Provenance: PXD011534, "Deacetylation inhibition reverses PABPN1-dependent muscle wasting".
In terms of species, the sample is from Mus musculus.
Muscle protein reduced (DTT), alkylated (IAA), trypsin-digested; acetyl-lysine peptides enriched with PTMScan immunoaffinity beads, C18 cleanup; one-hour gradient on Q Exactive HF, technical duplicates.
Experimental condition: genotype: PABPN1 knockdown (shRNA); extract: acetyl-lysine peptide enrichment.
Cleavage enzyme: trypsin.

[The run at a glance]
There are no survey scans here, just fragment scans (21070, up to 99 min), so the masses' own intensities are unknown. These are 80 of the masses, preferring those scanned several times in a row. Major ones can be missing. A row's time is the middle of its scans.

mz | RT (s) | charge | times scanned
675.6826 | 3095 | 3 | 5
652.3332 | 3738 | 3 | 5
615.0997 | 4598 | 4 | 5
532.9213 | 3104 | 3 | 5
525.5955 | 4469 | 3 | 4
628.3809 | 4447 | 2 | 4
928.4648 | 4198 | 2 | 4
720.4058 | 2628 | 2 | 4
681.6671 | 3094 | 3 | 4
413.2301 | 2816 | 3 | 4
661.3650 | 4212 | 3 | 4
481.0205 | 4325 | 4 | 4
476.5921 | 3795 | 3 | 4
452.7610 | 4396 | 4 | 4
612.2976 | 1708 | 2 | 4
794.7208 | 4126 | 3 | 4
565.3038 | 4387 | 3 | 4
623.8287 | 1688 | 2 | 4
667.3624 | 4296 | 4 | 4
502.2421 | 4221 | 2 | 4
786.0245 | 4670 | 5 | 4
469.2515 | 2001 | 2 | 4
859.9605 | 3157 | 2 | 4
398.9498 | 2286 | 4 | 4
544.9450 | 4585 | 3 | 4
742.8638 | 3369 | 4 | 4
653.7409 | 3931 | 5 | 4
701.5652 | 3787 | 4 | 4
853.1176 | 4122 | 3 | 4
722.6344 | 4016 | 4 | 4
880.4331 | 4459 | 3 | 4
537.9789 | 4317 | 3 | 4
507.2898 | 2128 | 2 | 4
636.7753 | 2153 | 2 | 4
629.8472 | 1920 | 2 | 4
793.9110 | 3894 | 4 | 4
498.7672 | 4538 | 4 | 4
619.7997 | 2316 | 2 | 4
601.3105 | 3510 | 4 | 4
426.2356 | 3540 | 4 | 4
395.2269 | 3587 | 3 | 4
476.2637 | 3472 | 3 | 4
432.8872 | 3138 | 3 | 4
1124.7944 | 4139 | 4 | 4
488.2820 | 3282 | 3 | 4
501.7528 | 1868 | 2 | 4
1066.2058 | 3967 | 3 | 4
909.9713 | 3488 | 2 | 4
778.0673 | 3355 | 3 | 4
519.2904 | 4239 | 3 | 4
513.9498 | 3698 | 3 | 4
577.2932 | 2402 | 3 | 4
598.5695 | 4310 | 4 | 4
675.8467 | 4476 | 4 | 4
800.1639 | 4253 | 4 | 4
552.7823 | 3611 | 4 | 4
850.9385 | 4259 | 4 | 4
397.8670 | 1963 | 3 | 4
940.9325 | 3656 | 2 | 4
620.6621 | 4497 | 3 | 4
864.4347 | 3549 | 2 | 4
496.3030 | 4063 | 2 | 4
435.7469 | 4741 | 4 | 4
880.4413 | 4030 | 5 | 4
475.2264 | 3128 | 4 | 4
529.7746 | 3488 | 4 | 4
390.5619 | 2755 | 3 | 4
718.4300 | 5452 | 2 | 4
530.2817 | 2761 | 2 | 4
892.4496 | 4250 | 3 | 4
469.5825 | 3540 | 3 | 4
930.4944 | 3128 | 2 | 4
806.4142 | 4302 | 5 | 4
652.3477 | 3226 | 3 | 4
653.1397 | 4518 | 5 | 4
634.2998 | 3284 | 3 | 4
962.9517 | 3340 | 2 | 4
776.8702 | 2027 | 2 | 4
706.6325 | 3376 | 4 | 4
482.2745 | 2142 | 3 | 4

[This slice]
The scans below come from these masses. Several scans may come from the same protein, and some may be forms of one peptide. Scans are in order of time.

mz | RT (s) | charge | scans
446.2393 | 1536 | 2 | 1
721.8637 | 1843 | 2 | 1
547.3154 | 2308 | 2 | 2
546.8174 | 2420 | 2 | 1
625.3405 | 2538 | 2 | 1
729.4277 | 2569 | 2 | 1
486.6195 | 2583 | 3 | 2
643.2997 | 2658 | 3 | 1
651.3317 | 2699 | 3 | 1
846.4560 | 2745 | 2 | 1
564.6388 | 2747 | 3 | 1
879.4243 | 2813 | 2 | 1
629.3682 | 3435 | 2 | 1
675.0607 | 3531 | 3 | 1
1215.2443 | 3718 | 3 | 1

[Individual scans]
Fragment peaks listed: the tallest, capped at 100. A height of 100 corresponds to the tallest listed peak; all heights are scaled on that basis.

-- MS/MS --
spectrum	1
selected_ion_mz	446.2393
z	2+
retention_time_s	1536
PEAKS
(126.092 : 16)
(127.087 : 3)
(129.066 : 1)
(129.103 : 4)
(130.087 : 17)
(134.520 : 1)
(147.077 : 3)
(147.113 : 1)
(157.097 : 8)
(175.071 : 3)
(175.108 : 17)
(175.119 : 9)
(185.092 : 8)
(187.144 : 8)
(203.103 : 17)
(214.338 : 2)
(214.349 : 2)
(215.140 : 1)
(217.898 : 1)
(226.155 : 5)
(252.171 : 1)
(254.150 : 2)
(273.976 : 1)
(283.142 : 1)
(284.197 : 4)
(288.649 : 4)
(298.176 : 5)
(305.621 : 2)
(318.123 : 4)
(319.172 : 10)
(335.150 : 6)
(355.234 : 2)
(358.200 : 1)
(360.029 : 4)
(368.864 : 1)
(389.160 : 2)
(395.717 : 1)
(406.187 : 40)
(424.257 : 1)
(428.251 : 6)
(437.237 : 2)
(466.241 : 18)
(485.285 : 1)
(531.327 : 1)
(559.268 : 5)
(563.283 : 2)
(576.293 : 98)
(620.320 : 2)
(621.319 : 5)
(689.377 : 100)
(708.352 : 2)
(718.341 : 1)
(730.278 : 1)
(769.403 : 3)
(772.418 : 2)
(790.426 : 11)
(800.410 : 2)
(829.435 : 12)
ID: TTIK[+42.0106]AC[+57.0215]R
Reliability: firm, 99%
Peak annotations: imm(K(ac)-NH3) at 126.092, a2 at 175.108, y1 at 175.119, b2-H2O at 185.092, TI-CO internal at 187.144, b2 at 203.103, TI internal at 215.140, IK[+42.0106] internal at 284.197, y4(2+) at 288.649, b3-H2O at 298.176, y2-NH3 at 318.123, y2 at 335.150, IK[+42.0106]A internal at 355.234, y3-NH3 at 389.160, y6(2+) at 395.717, y3 at 406.187, prec-H2O(2+) at 437.237, y4-NH3 at 559.268, y4 at 576.293, y5 at 689.377, y6-H2O at 772.418, y6 at 790.426

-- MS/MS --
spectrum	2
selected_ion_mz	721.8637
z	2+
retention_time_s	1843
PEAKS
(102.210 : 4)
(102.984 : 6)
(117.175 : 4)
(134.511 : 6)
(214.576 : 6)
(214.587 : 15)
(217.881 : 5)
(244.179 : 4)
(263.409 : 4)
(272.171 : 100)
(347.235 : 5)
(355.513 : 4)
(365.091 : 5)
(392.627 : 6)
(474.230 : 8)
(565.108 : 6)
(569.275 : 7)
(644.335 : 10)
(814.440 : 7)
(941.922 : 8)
ID: VSAQNEK[+42.0106]GISDPR
Reliability: good, 90%
Peak annotations: y2 at 272.171, y4 at 474.230, y6 at 644.335, y7 at 814.440

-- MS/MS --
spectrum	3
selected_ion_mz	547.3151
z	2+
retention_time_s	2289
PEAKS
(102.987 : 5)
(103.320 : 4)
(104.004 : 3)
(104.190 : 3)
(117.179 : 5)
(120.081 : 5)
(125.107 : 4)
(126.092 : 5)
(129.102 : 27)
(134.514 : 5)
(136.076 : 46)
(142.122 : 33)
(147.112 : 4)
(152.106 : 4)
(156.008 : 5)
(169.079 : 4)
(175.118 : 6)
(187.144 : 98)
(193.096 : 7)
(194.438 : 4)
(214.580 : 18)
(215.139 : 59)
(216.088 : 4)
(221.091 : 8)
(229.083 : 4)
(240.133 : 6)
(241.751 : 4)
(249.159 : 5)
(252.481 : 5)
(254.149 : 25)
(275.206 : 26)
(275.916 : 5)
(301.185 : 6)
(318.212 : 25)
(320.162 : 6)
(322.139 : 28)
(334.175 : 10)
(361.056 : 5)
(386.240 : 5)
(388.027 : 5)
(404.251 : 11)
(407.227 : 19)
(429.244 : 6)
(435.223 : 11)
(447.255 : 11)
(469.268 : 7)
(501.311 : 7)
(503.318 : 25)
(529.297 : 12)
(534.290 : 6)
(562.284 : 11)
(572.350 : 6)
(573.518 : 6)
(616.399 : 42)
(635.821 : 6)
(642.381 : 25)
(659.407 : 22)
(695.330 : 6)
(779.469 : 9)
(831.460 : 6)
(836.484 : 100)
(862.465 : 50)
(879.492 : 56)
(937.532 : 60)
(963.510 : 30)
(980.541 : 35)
ID: ITGYIVEK[+43.0058]K
Reliability: good, 85%
Other possibilities: something else (speculative, 15%)
Peak annotations: y1-H2O at 129.102, imm(Y) at 136.076, y1 at 147.112, a2 at 187.144, GY-CO internal at 193.096, b2 at 215.139, GY internal at 221.091, b3-H2O at 254.149, y2-NH3 at 301.185, y2 at 318.212, TGY internal at 322.139, GYI internal at 334.175, a4 at 407.227, y3-H2O at 429.244, b4 at 435.223, y3 at 447.255, y4-NH3 at 529.297, y5-NH3 at 642.381, y5 at 659.407, y7-NH3 at 862.465, y7 at 879.492, y8-NH3 at 963.510, y8 at 980.541

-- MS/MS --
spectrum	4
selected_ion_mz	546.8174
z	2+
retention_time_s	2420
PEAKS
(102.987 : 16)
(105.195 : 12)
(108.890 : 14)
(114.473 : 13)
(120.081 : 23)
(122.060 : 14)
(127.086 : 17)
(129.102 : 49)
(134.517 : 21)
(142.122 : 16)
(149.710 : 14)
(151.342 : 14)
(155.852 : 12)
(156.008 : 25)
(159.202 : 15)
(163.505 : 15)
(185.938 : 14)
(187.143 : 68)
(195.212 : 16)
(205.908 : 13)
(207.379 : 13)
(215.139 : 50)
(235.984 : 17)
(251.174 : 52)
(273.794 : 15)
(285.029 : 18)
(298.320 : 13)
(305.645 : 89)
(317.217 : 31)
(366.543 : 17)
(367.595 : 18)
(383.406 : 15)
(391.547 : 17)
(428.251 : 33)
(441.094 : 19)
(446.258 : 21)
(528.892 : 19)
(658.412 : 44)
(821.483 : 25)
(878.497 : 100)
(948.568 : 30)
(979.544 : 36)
Compared with scan 3, this peptide measures about 1.00 Da lighter. Recurring here: scan 3's b2. Moved by the same mass: scan 3's y2 to 317.217, y3 to 446.258, y5 to 658.412, y7 to 878.497, y8 to 979.544.
ID: ITGYIVEK[+42.0106]K
Reliability: good, 90%
Other possibilities: ITGYIVEKK[+42.0106] (speculative, 10%)
Positional isomers that this scan does not fully resolve.
Peak annotations for the first candidate: y1-H2O at 129.102, a2 at 187.143, b2 at 215.139, y2 at 317.217, y3-H2O at 428.251, y3 at 446.258, y5 at 658.412, y6 at 821.483, y7 at 878.497, y8 at 979.544

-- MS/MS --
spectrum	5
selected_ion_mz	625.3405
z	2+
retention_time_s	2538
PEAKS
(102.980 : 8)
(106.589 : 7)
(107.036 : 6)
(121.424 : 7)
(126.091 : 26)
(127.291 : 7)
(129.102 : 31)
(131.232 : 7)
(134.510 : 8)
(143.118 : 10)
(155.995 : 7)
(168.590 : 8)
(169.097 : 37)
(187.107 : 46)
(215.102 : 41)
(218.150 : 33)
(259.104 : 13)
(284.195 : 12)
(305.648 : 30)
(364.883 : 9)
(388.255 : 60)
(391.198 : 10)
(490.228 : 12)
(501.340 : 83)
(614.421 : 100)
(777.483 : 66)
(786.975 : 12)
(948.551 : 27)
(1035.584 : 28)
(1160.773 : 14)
ID: VDSGNYILK[+42.0106]AK
Reliability: firm, 99%
Peak annotations: imm(K(ac)-NH3) at 126.091, y1-H2O at 129.102, imm(K(ac)) at 143.118, a2 at 187.107, b2 at 215.102, y2 at 218.150, SGN internal at 259.104, LK[+42.0106] internal at 284.195, y3 at 388.255, NYI internal at 391.198, y4 at 501.340, y5 at 614.421, y6 at 777.483, y8 at 948.551, y9 at 1035.584

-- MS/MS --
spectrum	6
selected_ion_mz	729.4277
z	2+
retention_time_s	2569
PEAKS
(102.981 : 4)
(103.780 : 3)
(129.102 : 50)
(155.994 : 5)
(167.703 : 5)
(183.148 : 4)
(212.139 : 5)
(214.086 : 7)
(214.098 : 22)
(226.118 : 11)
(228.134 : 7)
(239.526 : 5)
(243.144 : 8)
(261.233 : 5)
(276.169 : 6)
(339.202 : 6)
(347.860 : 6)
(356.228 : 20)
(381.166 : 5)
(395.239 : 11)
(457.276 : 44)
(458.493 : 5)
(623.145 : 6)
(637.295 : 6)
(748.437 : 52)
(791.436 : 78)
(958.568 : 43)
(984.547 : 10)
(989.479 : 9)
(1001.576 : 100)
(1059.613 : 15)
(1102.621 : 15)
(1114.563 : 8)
ID: LNKTPIPQTK[+43.0058]FK
Reliability: speculative, 35%
Other possibilities: something else (fair, 65%)
Peak annotations: y1-H2O at 129.102, PQ internal at 226.118, b2 at 228.134, NK internal at 243.144, y2-H2O at 276.169, b3-NH3 at 339.202, b3 at 356.228, b4 at 457.276, y6 at 791.436, y8-NH3 at 984.547, y8 at 1001.576, y9 at 1102.621

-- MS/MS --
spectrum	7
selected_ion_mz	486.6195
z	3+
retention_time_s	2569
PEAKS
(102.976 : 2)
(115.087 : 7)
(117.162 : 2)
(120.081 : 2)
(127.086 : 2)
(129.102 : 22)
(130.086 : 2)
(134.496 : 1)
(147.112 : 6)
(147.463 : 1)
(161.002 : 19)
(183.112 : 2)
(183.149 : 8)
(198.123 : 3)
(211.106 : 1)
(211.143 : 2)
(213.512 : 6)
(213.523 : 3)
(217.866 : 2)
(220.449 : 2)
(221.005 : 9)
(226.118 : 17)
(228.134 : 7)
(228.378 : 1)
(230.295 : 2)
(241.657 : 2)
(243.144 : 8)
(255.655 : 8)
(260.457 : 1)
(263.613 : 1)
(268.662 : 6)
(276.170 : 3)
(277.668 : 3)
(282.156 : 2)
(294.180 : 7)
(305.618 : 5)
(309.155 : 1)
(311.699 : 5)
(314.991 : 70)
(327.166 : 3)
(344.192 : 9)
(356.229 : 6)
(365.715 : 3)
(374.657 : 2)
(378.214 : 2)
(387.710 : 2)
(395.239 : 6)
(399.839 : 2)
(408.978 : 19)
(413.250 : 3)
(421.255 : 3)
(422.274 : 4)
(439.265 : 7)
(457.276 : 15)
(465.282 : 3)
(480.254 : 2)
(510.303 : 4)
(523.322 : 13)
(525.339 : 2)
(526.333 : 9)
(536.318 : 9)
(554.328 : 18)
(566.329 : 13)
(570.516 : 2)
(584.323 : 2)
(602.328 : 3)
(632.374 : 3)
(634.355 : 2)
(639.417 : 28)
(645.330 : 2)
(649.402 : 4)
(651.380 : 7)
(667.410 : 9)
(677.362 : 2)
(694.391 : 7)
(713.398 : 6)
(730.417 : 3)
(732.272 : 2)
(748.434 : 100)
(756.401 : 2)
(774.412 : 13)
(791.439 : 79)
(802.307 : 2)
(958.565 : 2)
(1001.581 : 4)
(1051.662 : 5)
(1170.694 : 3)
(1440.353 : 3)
ID: LNKTPIPQTK[+43.0058]FK
Reliability: good, 90%
Peak annotations: imm(F) at 120.081, y1-H2O at 129.102, y1-NH3 at 130.086, y1 at 147.112, b2-NH3 at 211.106, b2 at 228.134, b5-H2O(2+) at 268.662, y2-H2O at 276.170, b5(2+) at 277.668, y2 at 294.180, PQT-H2O internal at 309.155, PQT internal at 327.166, NKT internal at 344.192, b3 at 356.229, y6-NH3(2+) at 387.710, b4-H2O at 439.265, b4 at 457.276, y3 at 465.282, a5 at 526.333, b5-H2O at 536.318, b5 at 554.328, y4 at 566.329, a6 at 639.417, PQTK[+43.0058]F internal at 645.330, b6-H2O at 649.402, b6 at 667.410, y5-NH3 at 677.362, y5 at 694.391, y6-NH3 at 774.412, y6 at 791.439, y8 at 1001.581

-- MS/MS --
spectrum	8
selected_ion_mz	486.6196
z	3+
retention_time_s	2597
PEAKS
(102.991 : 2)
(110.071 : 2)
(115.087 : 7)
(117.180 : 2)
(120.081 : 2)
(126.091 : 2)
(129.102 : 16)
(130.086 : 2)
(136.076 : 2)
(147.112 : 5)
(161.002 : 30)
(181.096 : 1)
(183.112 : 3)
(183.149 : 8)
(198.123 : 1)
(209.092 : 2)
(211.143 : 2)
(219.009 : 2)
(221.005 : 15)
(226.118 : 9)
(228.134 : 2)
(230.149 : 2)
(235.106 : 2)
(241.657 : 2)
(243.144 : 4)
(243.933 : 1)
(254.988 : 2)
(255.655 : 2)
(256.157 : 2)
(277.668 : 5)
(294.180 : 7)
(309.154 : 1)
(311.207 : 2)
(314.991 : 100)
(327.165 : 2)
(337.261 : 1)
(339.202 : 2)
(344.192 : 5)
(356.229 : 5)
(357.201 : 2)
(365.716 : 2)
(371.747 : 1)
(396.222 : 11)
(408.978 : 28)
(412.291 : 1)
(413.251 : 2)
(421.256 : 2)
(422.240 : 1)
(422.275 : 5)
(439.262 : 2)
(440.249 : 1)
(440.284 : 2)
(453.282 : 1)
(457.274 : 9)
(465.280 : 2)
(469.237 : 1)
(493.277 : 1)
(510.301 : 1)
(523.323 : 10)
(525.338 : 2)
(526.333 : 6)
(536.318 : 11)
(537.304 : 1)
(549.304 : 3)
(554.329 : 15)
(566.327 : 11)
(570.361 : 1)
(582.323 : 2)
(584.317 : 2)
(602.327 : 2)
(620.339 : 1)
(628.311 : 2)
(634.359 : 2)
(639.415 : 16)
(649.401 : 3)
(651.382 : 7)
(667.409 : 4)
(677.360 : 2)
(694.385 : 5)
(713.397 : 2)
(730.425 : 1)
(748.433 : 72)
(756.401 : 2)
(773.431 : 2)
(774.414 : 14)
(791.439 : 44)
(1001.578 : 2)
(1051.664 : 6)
The same precursor as scan 7 and at about the same time. Shared peaks include scan 7's b6, y1, y2, y3, y4, y5, y6 and y8.
ID: LNKTPIPQTK[+43.0058]FK
Reliability: good, 90%
Peak annotations: imm(F) at 120.081, y1-H2O at 129.102, y1-NH3 at 130.086, y1 at 147.112, b2 at 228.134, b5(2+) at 277.668, y2 at 294.180, PQT-H2O internal at 309.154, PQT internal at 327.165, b3-NH3 at 339.202, NKT internal at 344.192, b3 at 356.229, y6(2+) at 396.222, b4-H2O at 439.262, b4-NH3 at 440.249, KTPI internal at 440.284, b4 at 457.274, y3 at 465.280, a5 at 526.333, b5-H2O at 536.318, b5-NH3 at 537.304, y4-NH3 at 549.304, b5 at 554.329, y4 at 566.327, a6 at 639.415, b6-H2O at 649.401, b6 at 667.409, y5-NH3 at 677.360, y5 at 694.385, y6-H2O at 773.431, y6-NH3 at 774.414, y6 at 791.439, y8 at 1001.578

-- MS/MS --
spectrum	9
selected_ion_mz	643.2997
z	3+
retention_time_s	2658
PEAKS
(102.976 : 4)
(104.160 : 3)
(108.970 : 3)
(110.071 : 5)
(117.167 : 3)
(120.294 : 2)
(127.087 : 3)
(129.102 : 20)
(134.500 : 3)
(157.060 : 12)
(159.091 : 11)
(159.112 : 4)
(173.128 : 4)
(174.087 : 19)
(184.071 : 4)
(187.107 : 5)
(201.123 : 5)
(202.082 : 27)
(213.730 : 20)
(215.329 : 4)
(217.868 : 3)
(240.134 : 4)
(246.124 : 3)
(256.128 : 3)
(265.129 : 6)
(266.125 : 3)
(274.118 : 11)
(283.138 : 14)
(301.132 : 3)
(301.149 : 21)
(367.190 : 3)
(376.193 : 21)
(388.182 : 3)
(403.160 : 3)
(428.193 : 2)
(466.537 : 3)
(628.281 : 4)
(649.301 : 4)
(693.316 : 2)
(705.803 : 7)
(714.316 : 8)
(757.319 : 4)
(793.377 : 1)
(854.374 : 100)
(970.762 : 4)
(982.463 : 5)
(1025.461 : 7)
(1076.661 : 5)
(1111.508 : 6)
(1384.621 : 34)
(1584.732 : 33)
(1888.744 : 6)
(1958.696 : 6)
ID: NSVSLSWEK[+42.0106]PEHDGGSR via the M+1 peak
Reliability: good, 90%
Peak annotations: imm(H) at 110.071, imm(W) at 159.091, SV-CO internal at 159.112, SL-CO internal at 173.128, a2 at 174.087, b2-H2O at 184.071, SV internal at 187.107, SL internal at 201.123, b2 at 202.082, SW-CO internal at 246.124, SW internal at 274.118, b3-H2O at 283.138, b3 at 301.149, y4 at 376.193, b4 at 388.182, SWE internal at 403.160, y6 at 628.281, y7 at 757.319, y8 at 854.374

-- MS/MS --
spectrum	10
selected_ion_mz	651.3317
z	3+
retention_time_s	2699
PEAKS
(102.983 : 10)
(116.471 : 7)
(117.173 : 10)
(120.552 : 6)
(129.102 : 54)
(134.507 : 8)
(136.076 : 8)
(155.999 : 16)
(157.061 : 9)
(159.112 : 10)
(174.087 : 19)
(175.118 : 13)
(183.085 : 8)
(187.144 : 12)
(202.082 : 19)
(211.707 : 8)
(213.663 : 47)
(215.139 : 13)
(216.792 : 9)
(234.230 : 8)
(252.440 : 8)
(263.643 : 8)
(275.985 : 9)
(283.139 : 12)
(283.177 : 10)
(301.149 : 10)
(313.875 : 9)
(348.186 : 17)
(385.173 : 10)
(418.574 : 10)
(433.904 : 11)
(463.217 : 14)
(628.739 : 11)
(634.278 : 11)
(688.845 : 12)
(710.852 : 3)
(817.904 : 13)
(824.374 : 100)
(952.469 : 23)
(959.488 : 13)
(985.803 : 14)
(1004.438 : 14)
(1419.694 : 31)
ID: NSVTLQWK[+42.0106]KPTYDGGSK via the M+1 peak
Reliability: good, 85%
Other possibilities: something else (speculative, 15%)
Peak annotations: y1-H2O at 129.102, imm(Y) at 136.076, a2 at 174.087, b2 at 202.082, b3-H2O at 283.139, b3 at 301.149, y4 at 348.186, b4-NH3 at 385.173, y5 at 463.217, y8 at 824.374, y9 at 952.469, y12-NH3 at 1419.694

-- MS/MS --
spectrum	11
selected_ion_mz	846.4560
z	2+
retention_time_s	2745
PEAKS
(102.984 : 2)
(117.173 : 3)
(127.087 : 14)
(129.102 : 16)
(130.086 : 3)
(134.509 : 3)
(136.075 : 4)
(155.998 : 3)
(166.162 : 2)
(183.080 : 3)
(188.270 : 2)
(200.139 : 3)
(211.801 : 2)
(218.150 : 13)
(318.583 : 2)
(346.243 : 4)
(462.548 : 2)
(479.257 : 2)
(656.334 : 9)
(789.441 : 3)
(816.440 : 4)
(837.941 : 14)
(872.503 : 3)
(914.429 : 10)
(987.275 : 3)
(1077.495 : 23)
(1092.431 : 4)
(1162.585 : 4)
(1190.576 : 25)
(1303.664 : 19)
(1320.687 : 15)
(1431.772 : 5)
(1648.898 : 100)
ID: DAVRVDSGNYILK[+42.0106]AK via the M+1 peak
Reliability: good, 90%
Peak annotations: y1-H2O at 129.102, y1-NH3 at 130.086, imm(Y) at 136.075, y2-H2O at 200.139, y2 at 218.150, b6 at 656.334, b9 at 914.429, b10 at 1077.495, a11 at 1162.585, b11 at 1190.576, b12 at 1303.664

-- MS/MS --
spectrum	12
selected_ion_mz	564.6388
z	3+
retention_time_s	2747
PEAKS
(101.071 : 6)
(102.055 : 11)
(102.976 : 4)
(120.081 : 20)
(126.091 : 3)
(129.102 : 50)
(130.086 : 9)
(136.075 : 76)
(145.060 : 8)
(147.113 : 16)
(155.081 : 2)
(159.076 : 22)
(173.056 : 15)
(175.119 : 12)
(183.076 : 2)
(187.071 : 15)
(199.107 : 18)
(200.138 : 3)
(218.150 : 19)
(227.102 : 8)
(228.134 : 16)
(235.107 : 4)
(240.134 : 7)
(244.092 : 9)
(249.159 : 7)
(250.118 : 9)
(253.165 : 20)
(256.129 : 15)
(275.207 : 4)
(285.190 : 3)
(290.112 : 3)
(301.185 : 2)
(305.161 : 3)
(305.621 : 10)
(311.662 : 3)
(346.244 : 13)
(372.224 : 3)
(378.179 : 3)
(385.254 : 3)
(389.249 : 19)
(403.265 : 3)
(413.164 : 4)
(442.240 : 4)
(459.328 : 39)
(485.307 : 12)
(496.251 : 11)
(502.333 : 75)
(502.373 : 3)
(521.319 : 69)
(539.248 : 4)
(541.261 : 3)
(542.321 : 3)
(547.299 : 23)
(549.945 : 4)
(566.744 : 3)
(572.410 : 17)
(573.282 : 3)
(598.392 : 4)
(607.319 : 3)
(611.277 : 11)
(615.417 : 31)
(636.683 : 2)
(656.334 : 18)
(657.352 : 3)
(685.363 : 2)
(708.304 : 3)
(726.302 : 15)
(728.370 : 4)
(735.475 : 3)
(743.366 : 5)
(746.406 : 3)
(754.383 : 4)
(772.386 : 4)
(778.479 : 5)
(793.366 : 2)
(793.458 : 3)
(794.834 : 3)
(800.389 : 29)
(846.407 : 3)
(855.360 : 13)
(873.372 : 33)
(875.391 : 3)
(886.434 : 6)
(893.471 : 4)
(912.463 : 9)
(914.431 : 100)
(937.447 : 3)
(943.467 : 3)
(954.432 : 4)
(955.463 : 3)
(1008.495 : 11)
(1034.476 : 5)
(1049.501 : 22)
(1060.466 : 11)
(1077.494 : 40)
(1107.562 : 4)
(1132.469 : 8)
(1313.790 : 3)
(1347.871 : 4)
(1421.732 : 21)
ID: DAVRVDSGNYILK[+43.0058]AK
Reliability: good, 90%
Peak annotations: y1-H2O at 129.102, y1-NH3 at 130.086, imm(Y) at 136.075, SG internal at 145.060, y1 at 147.113, a2 at 159.076, b2 at 187.071, y2-H2O at 200.138, y2 at 218.150, LK[+43.0058] internal at 285.190, y3-NH3 at 372.224, y3 at 389.249, b4 at 442.240, y4-NH3 at 485.307, y4 at 502.333, b10(2+) at 539.248, y5-NH3 at 598.392, y5 at 615.417, b6 at 656.334, b7 at 743.366, y6 at 778.479, b8 at 800.389, a9 at 886.434, b9 at 914.431, a10 at 1049.501, b10-NH3 at 1060.466, b10 at 1077.494

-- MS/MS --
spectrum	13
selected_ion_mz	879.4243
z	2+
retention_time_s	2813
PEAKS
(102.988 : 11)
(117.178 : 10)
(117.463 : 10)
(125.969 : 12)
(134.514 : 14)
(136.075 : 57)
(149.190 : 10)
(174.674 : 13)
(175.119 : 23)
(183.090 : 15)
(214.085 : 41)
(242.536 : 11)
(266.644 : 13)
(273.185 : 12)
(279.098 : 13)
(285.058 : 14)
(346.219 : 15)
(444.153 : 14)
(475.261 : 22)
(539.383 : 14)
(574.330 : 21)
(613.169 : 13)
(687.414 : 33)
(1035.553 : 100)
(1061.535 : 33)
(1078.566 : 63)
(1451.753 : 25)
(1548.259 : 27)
ID: YDGGSSINNYIVEK[+43.0058]R
Reliability: good, 90%
Peak annotations: imm(Y) at 136.075, y1 at 175.119, b2 at 279.098, y2 at 346.219, y3 at 475.261, y4 at 574.330, y5 at 687.414, y8-NH3 at 1061.535, y8 at 1078.566

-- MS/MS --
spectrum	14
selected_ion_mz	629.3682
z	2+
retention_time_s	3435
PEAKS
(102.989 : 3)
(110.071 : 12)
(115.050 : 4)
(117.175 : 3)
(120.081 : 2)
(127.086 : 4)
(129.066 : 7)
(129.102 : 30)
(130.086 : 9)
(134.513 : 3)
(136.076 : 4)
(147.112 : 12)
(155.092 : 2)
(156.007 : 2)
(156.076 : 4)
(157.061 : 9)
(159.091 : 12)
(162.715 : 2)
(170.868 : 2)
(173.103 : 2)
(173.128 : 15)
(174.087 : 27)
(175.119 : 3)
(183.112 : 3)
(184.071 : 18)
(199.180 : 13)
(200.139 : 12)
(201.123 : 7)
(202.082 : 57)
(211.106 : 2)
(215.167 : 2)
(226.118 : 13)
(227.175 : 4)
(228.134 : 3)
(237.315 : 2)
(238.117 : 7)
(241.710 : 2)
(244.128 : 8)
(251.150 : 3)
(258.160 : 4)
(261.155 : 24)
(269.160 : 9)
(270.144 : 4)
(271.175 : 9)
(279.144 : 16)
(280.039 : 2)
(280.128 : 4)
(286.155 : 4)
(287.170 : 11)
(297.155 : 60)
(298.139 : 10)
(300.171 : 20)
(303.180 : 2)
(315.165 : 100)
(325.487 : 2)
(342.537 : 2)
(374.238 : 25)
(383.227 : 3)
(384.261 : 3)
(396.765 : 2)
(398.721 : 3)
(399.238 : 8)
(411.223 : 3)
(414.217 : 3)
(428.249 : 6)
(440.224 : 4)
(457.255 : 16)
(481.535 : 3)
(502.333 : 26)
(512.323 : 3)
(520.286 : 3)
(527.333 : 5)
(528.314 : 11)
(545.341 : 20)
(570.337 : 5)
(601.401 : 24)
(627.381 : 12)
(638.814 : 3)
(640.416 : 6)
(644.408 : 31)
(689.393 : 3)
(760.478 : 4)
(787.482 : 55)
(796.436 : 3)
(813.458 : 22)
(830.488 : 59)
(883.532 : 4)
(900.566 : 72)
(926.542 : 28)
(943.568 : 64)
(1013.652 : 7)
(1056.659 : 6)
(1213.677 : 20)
ID: NSILWVK[+43.0058]LNK
Reliability: good, 90%
Peak annotations: y1-H2O at 129.102, y1-NH3 at 130.086, y1 at 147.112, imm(W) at 159.091, SI-CO internal at 173.128, a2 at 174.087, SI-H2O internal at 183.112, b2-H2O at 184.071, IL-CO internal at 199.180, LN-CO internal at 200.139, SI internal at 201.123, b2 at 202.082, IL internal at 227.175, LN internal at 228.134, y2-NH3 at 244.128, WV-CO internal at 258.160, y2 at 261.155, VK[+43.0058] internal at 271.175, WV internal at 286.155, a3 at 287.170, b3-H2O at 297.155, b3-NH3 at 298.139, LW internal at 300.171, b3 at 315.165, y3 at 374.238, VK[+43.0058]L internal at 384.261, LWV internal at 399.238, b4-NH3 at 411.223, b4 at 428.249, WVK[+43.0058] internal at 457.255, ILWV internal at 512.323, y4-NH3 at 528.314, y4 at 545.341, LWVK[+43.0058] internal at 570.337, y5-NH3 at 627.381, y5 at 644.408, y6-NH3 at 813.458, y6 at 830.488, y7-NH3 at 926.542, y7 at 943.568, y8 at 1056.659

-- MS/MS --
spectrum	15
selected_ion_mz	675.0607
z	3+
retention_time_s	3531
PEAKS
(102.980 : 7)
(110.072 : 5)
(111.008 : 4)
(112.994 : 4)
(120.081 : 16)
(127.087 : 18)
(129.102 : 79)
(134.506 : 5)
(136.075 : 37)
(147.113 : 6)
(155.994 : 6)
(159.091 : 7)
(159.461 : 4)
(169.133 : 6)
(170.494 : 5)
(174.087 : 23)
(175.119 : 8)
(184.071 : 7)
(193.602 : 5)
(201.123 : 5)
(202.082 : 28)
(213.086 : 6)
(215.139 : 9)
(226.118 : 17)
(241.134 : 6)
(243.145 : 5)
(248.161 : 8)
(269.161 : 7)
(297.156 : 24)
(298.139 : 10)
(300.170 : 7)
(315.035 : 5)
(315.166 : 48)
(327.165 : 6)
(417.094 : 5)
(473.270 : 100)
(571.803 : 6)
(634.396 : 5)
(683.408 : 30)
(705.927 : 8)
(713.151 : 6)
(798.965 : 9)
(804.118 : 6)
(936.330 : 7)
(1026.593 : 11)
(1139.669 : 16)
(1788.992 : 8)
ID: NSILWVK[+42.0106]LNKTPIPQTK via the M+1 peak
Reliability: firm, 99%
Peak annotations: y1-H2O at 129.102, y1 at 147.113, imm(W) at 159.091, a2 at 174.087, b2-H2O at 184.071, SI internal at 201.123, b2 at 202.082, PQ internal at 226.118, NK internal at 243.145, y2 at 248.161, b3-H2O at 297.156, b3-NH3 at 298.139, LW internal at 300.170, b3 at 315.166, PQT internal at 327.165, y4 at 473.270, y6 at 683.408, y9 at 1026.593, y10 at 1139.669

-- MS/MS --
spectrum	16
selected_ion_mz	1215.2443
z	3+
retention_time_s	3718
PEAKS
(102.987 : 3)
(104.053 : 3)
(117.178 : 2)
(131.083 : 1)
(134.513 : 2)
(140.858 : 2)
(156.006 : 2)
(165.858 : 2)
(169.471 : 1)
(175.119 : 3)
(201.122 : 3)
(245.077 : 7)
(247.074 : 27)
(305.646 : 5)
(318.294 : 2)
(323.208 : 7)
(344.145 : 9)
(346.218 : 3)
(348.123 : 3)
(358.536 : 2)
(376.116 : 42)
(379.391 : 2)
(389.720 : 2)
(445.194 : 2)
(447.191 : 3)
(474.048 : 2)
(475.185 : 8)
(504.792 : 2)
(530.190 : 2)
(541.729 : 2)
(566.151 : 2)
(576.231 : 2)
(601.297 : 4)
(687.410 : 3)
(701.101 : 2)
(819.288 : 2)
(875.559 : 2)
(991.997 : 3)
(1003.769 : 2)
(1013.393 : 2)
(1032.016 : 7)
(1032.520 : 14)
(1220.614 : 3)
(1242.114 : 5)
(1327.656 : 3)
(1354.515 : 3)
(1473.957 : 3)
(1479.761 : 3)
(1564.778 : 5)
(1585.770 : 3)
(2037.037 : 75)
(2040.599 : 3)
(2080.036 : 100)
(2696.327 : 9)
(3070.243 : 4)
ID: MDEVTADSVTLSWEPPKYDGGSSINNYIVEK[+43.0058]R
Reliability: tentative, 40%
Other possibilities: something else (tentative, 60%)
Peak annotations: imm(M) at 104.053, y1 at 175.119, VT internal at 201.122, DE internal at 245.077, b2 at 247.074, PPK internal at 323.208, DEV internal at 344.145, y2 at 346.218, a3 at 348.123, b3 at 376.116, DEVT internal at 445.194, a4 at 447.191, b4 at 475.185, b5 at 576.231, PPKYD internal at 601.297, y5 at 687.410, y17(2+) at 991.997, y18-NH3(2+) at 1032.016, y18-NH3(2+)+i at 1032.520, y13 at 1479.761, y18 at 2080.036, y23 at 2696.327

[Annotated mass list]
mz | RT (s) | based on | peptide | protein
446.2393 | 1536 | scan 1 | TTIK[+42.0106]AC[+57.0215]R | Ttn
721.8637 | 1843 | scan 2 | VSAQNEK[+42.0106]GISDPR | Ttn
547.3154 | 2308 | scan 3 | ITGYIVEK[+43.0058]K | Ttn
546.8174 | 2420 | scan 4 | ITGYIVEK[+42.0106]K (site uncertain) | Ttn
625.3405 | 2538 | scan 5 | VDSGNYILK[+42.0106]AK | Ttn
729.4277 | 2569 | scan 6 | LNKTPIPQTK[+43.0058]FK (only a guess) | Ttn, if the peptide is right
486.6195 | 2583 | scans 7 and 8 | LNKTPIPQTK[+43.0058]FK | Ttn
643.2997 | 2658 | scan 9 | NSVSLSWEK[+42.0106]PEHDGGSR via the M+1 peak | Ttn
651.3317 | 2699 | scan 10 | NSVTLQWK[+42.0106]KPTYDGGSK via the M+1 peak | Ttn
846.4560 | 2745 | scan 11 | DAVRVDSGNYILK[+42.0106]AK via the M+1 peak | Ttn
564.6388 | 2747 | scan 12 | DAVRVDSGNYILK[+43.0058]AK | Ttn
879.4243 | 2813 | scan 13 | YDGGSSINNYIVEK[+43.0058]R | Ttn
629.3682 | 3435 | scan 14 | NSILWVK[+43.0058]LNK | Ttn
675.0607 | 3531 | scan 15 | NSILWVK[+42.0106]LNKTPIPQTK via the M+1 peak | Ttn
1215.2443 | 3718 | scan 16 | MDEVTADSVTLSWEPPKYDGGSSINNYIVEK[+43.0058]R (only a guess) | Ttn, if the peptide is right

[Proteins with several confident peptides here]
- Scans 1, 2, 3, 4, 5, 7, 8, 9, 10, 11, 12, 13, 14 and 15: 11 peptides of Titin (Ttn, A2ASS6). These scans cover residues 23852-23868, 23910-23922, 24056-24070, 24087-24093, 24172-24190, 24242-24267 and 24394-24408 of its 35213 residues. Scans 6 and 16 may belong here too.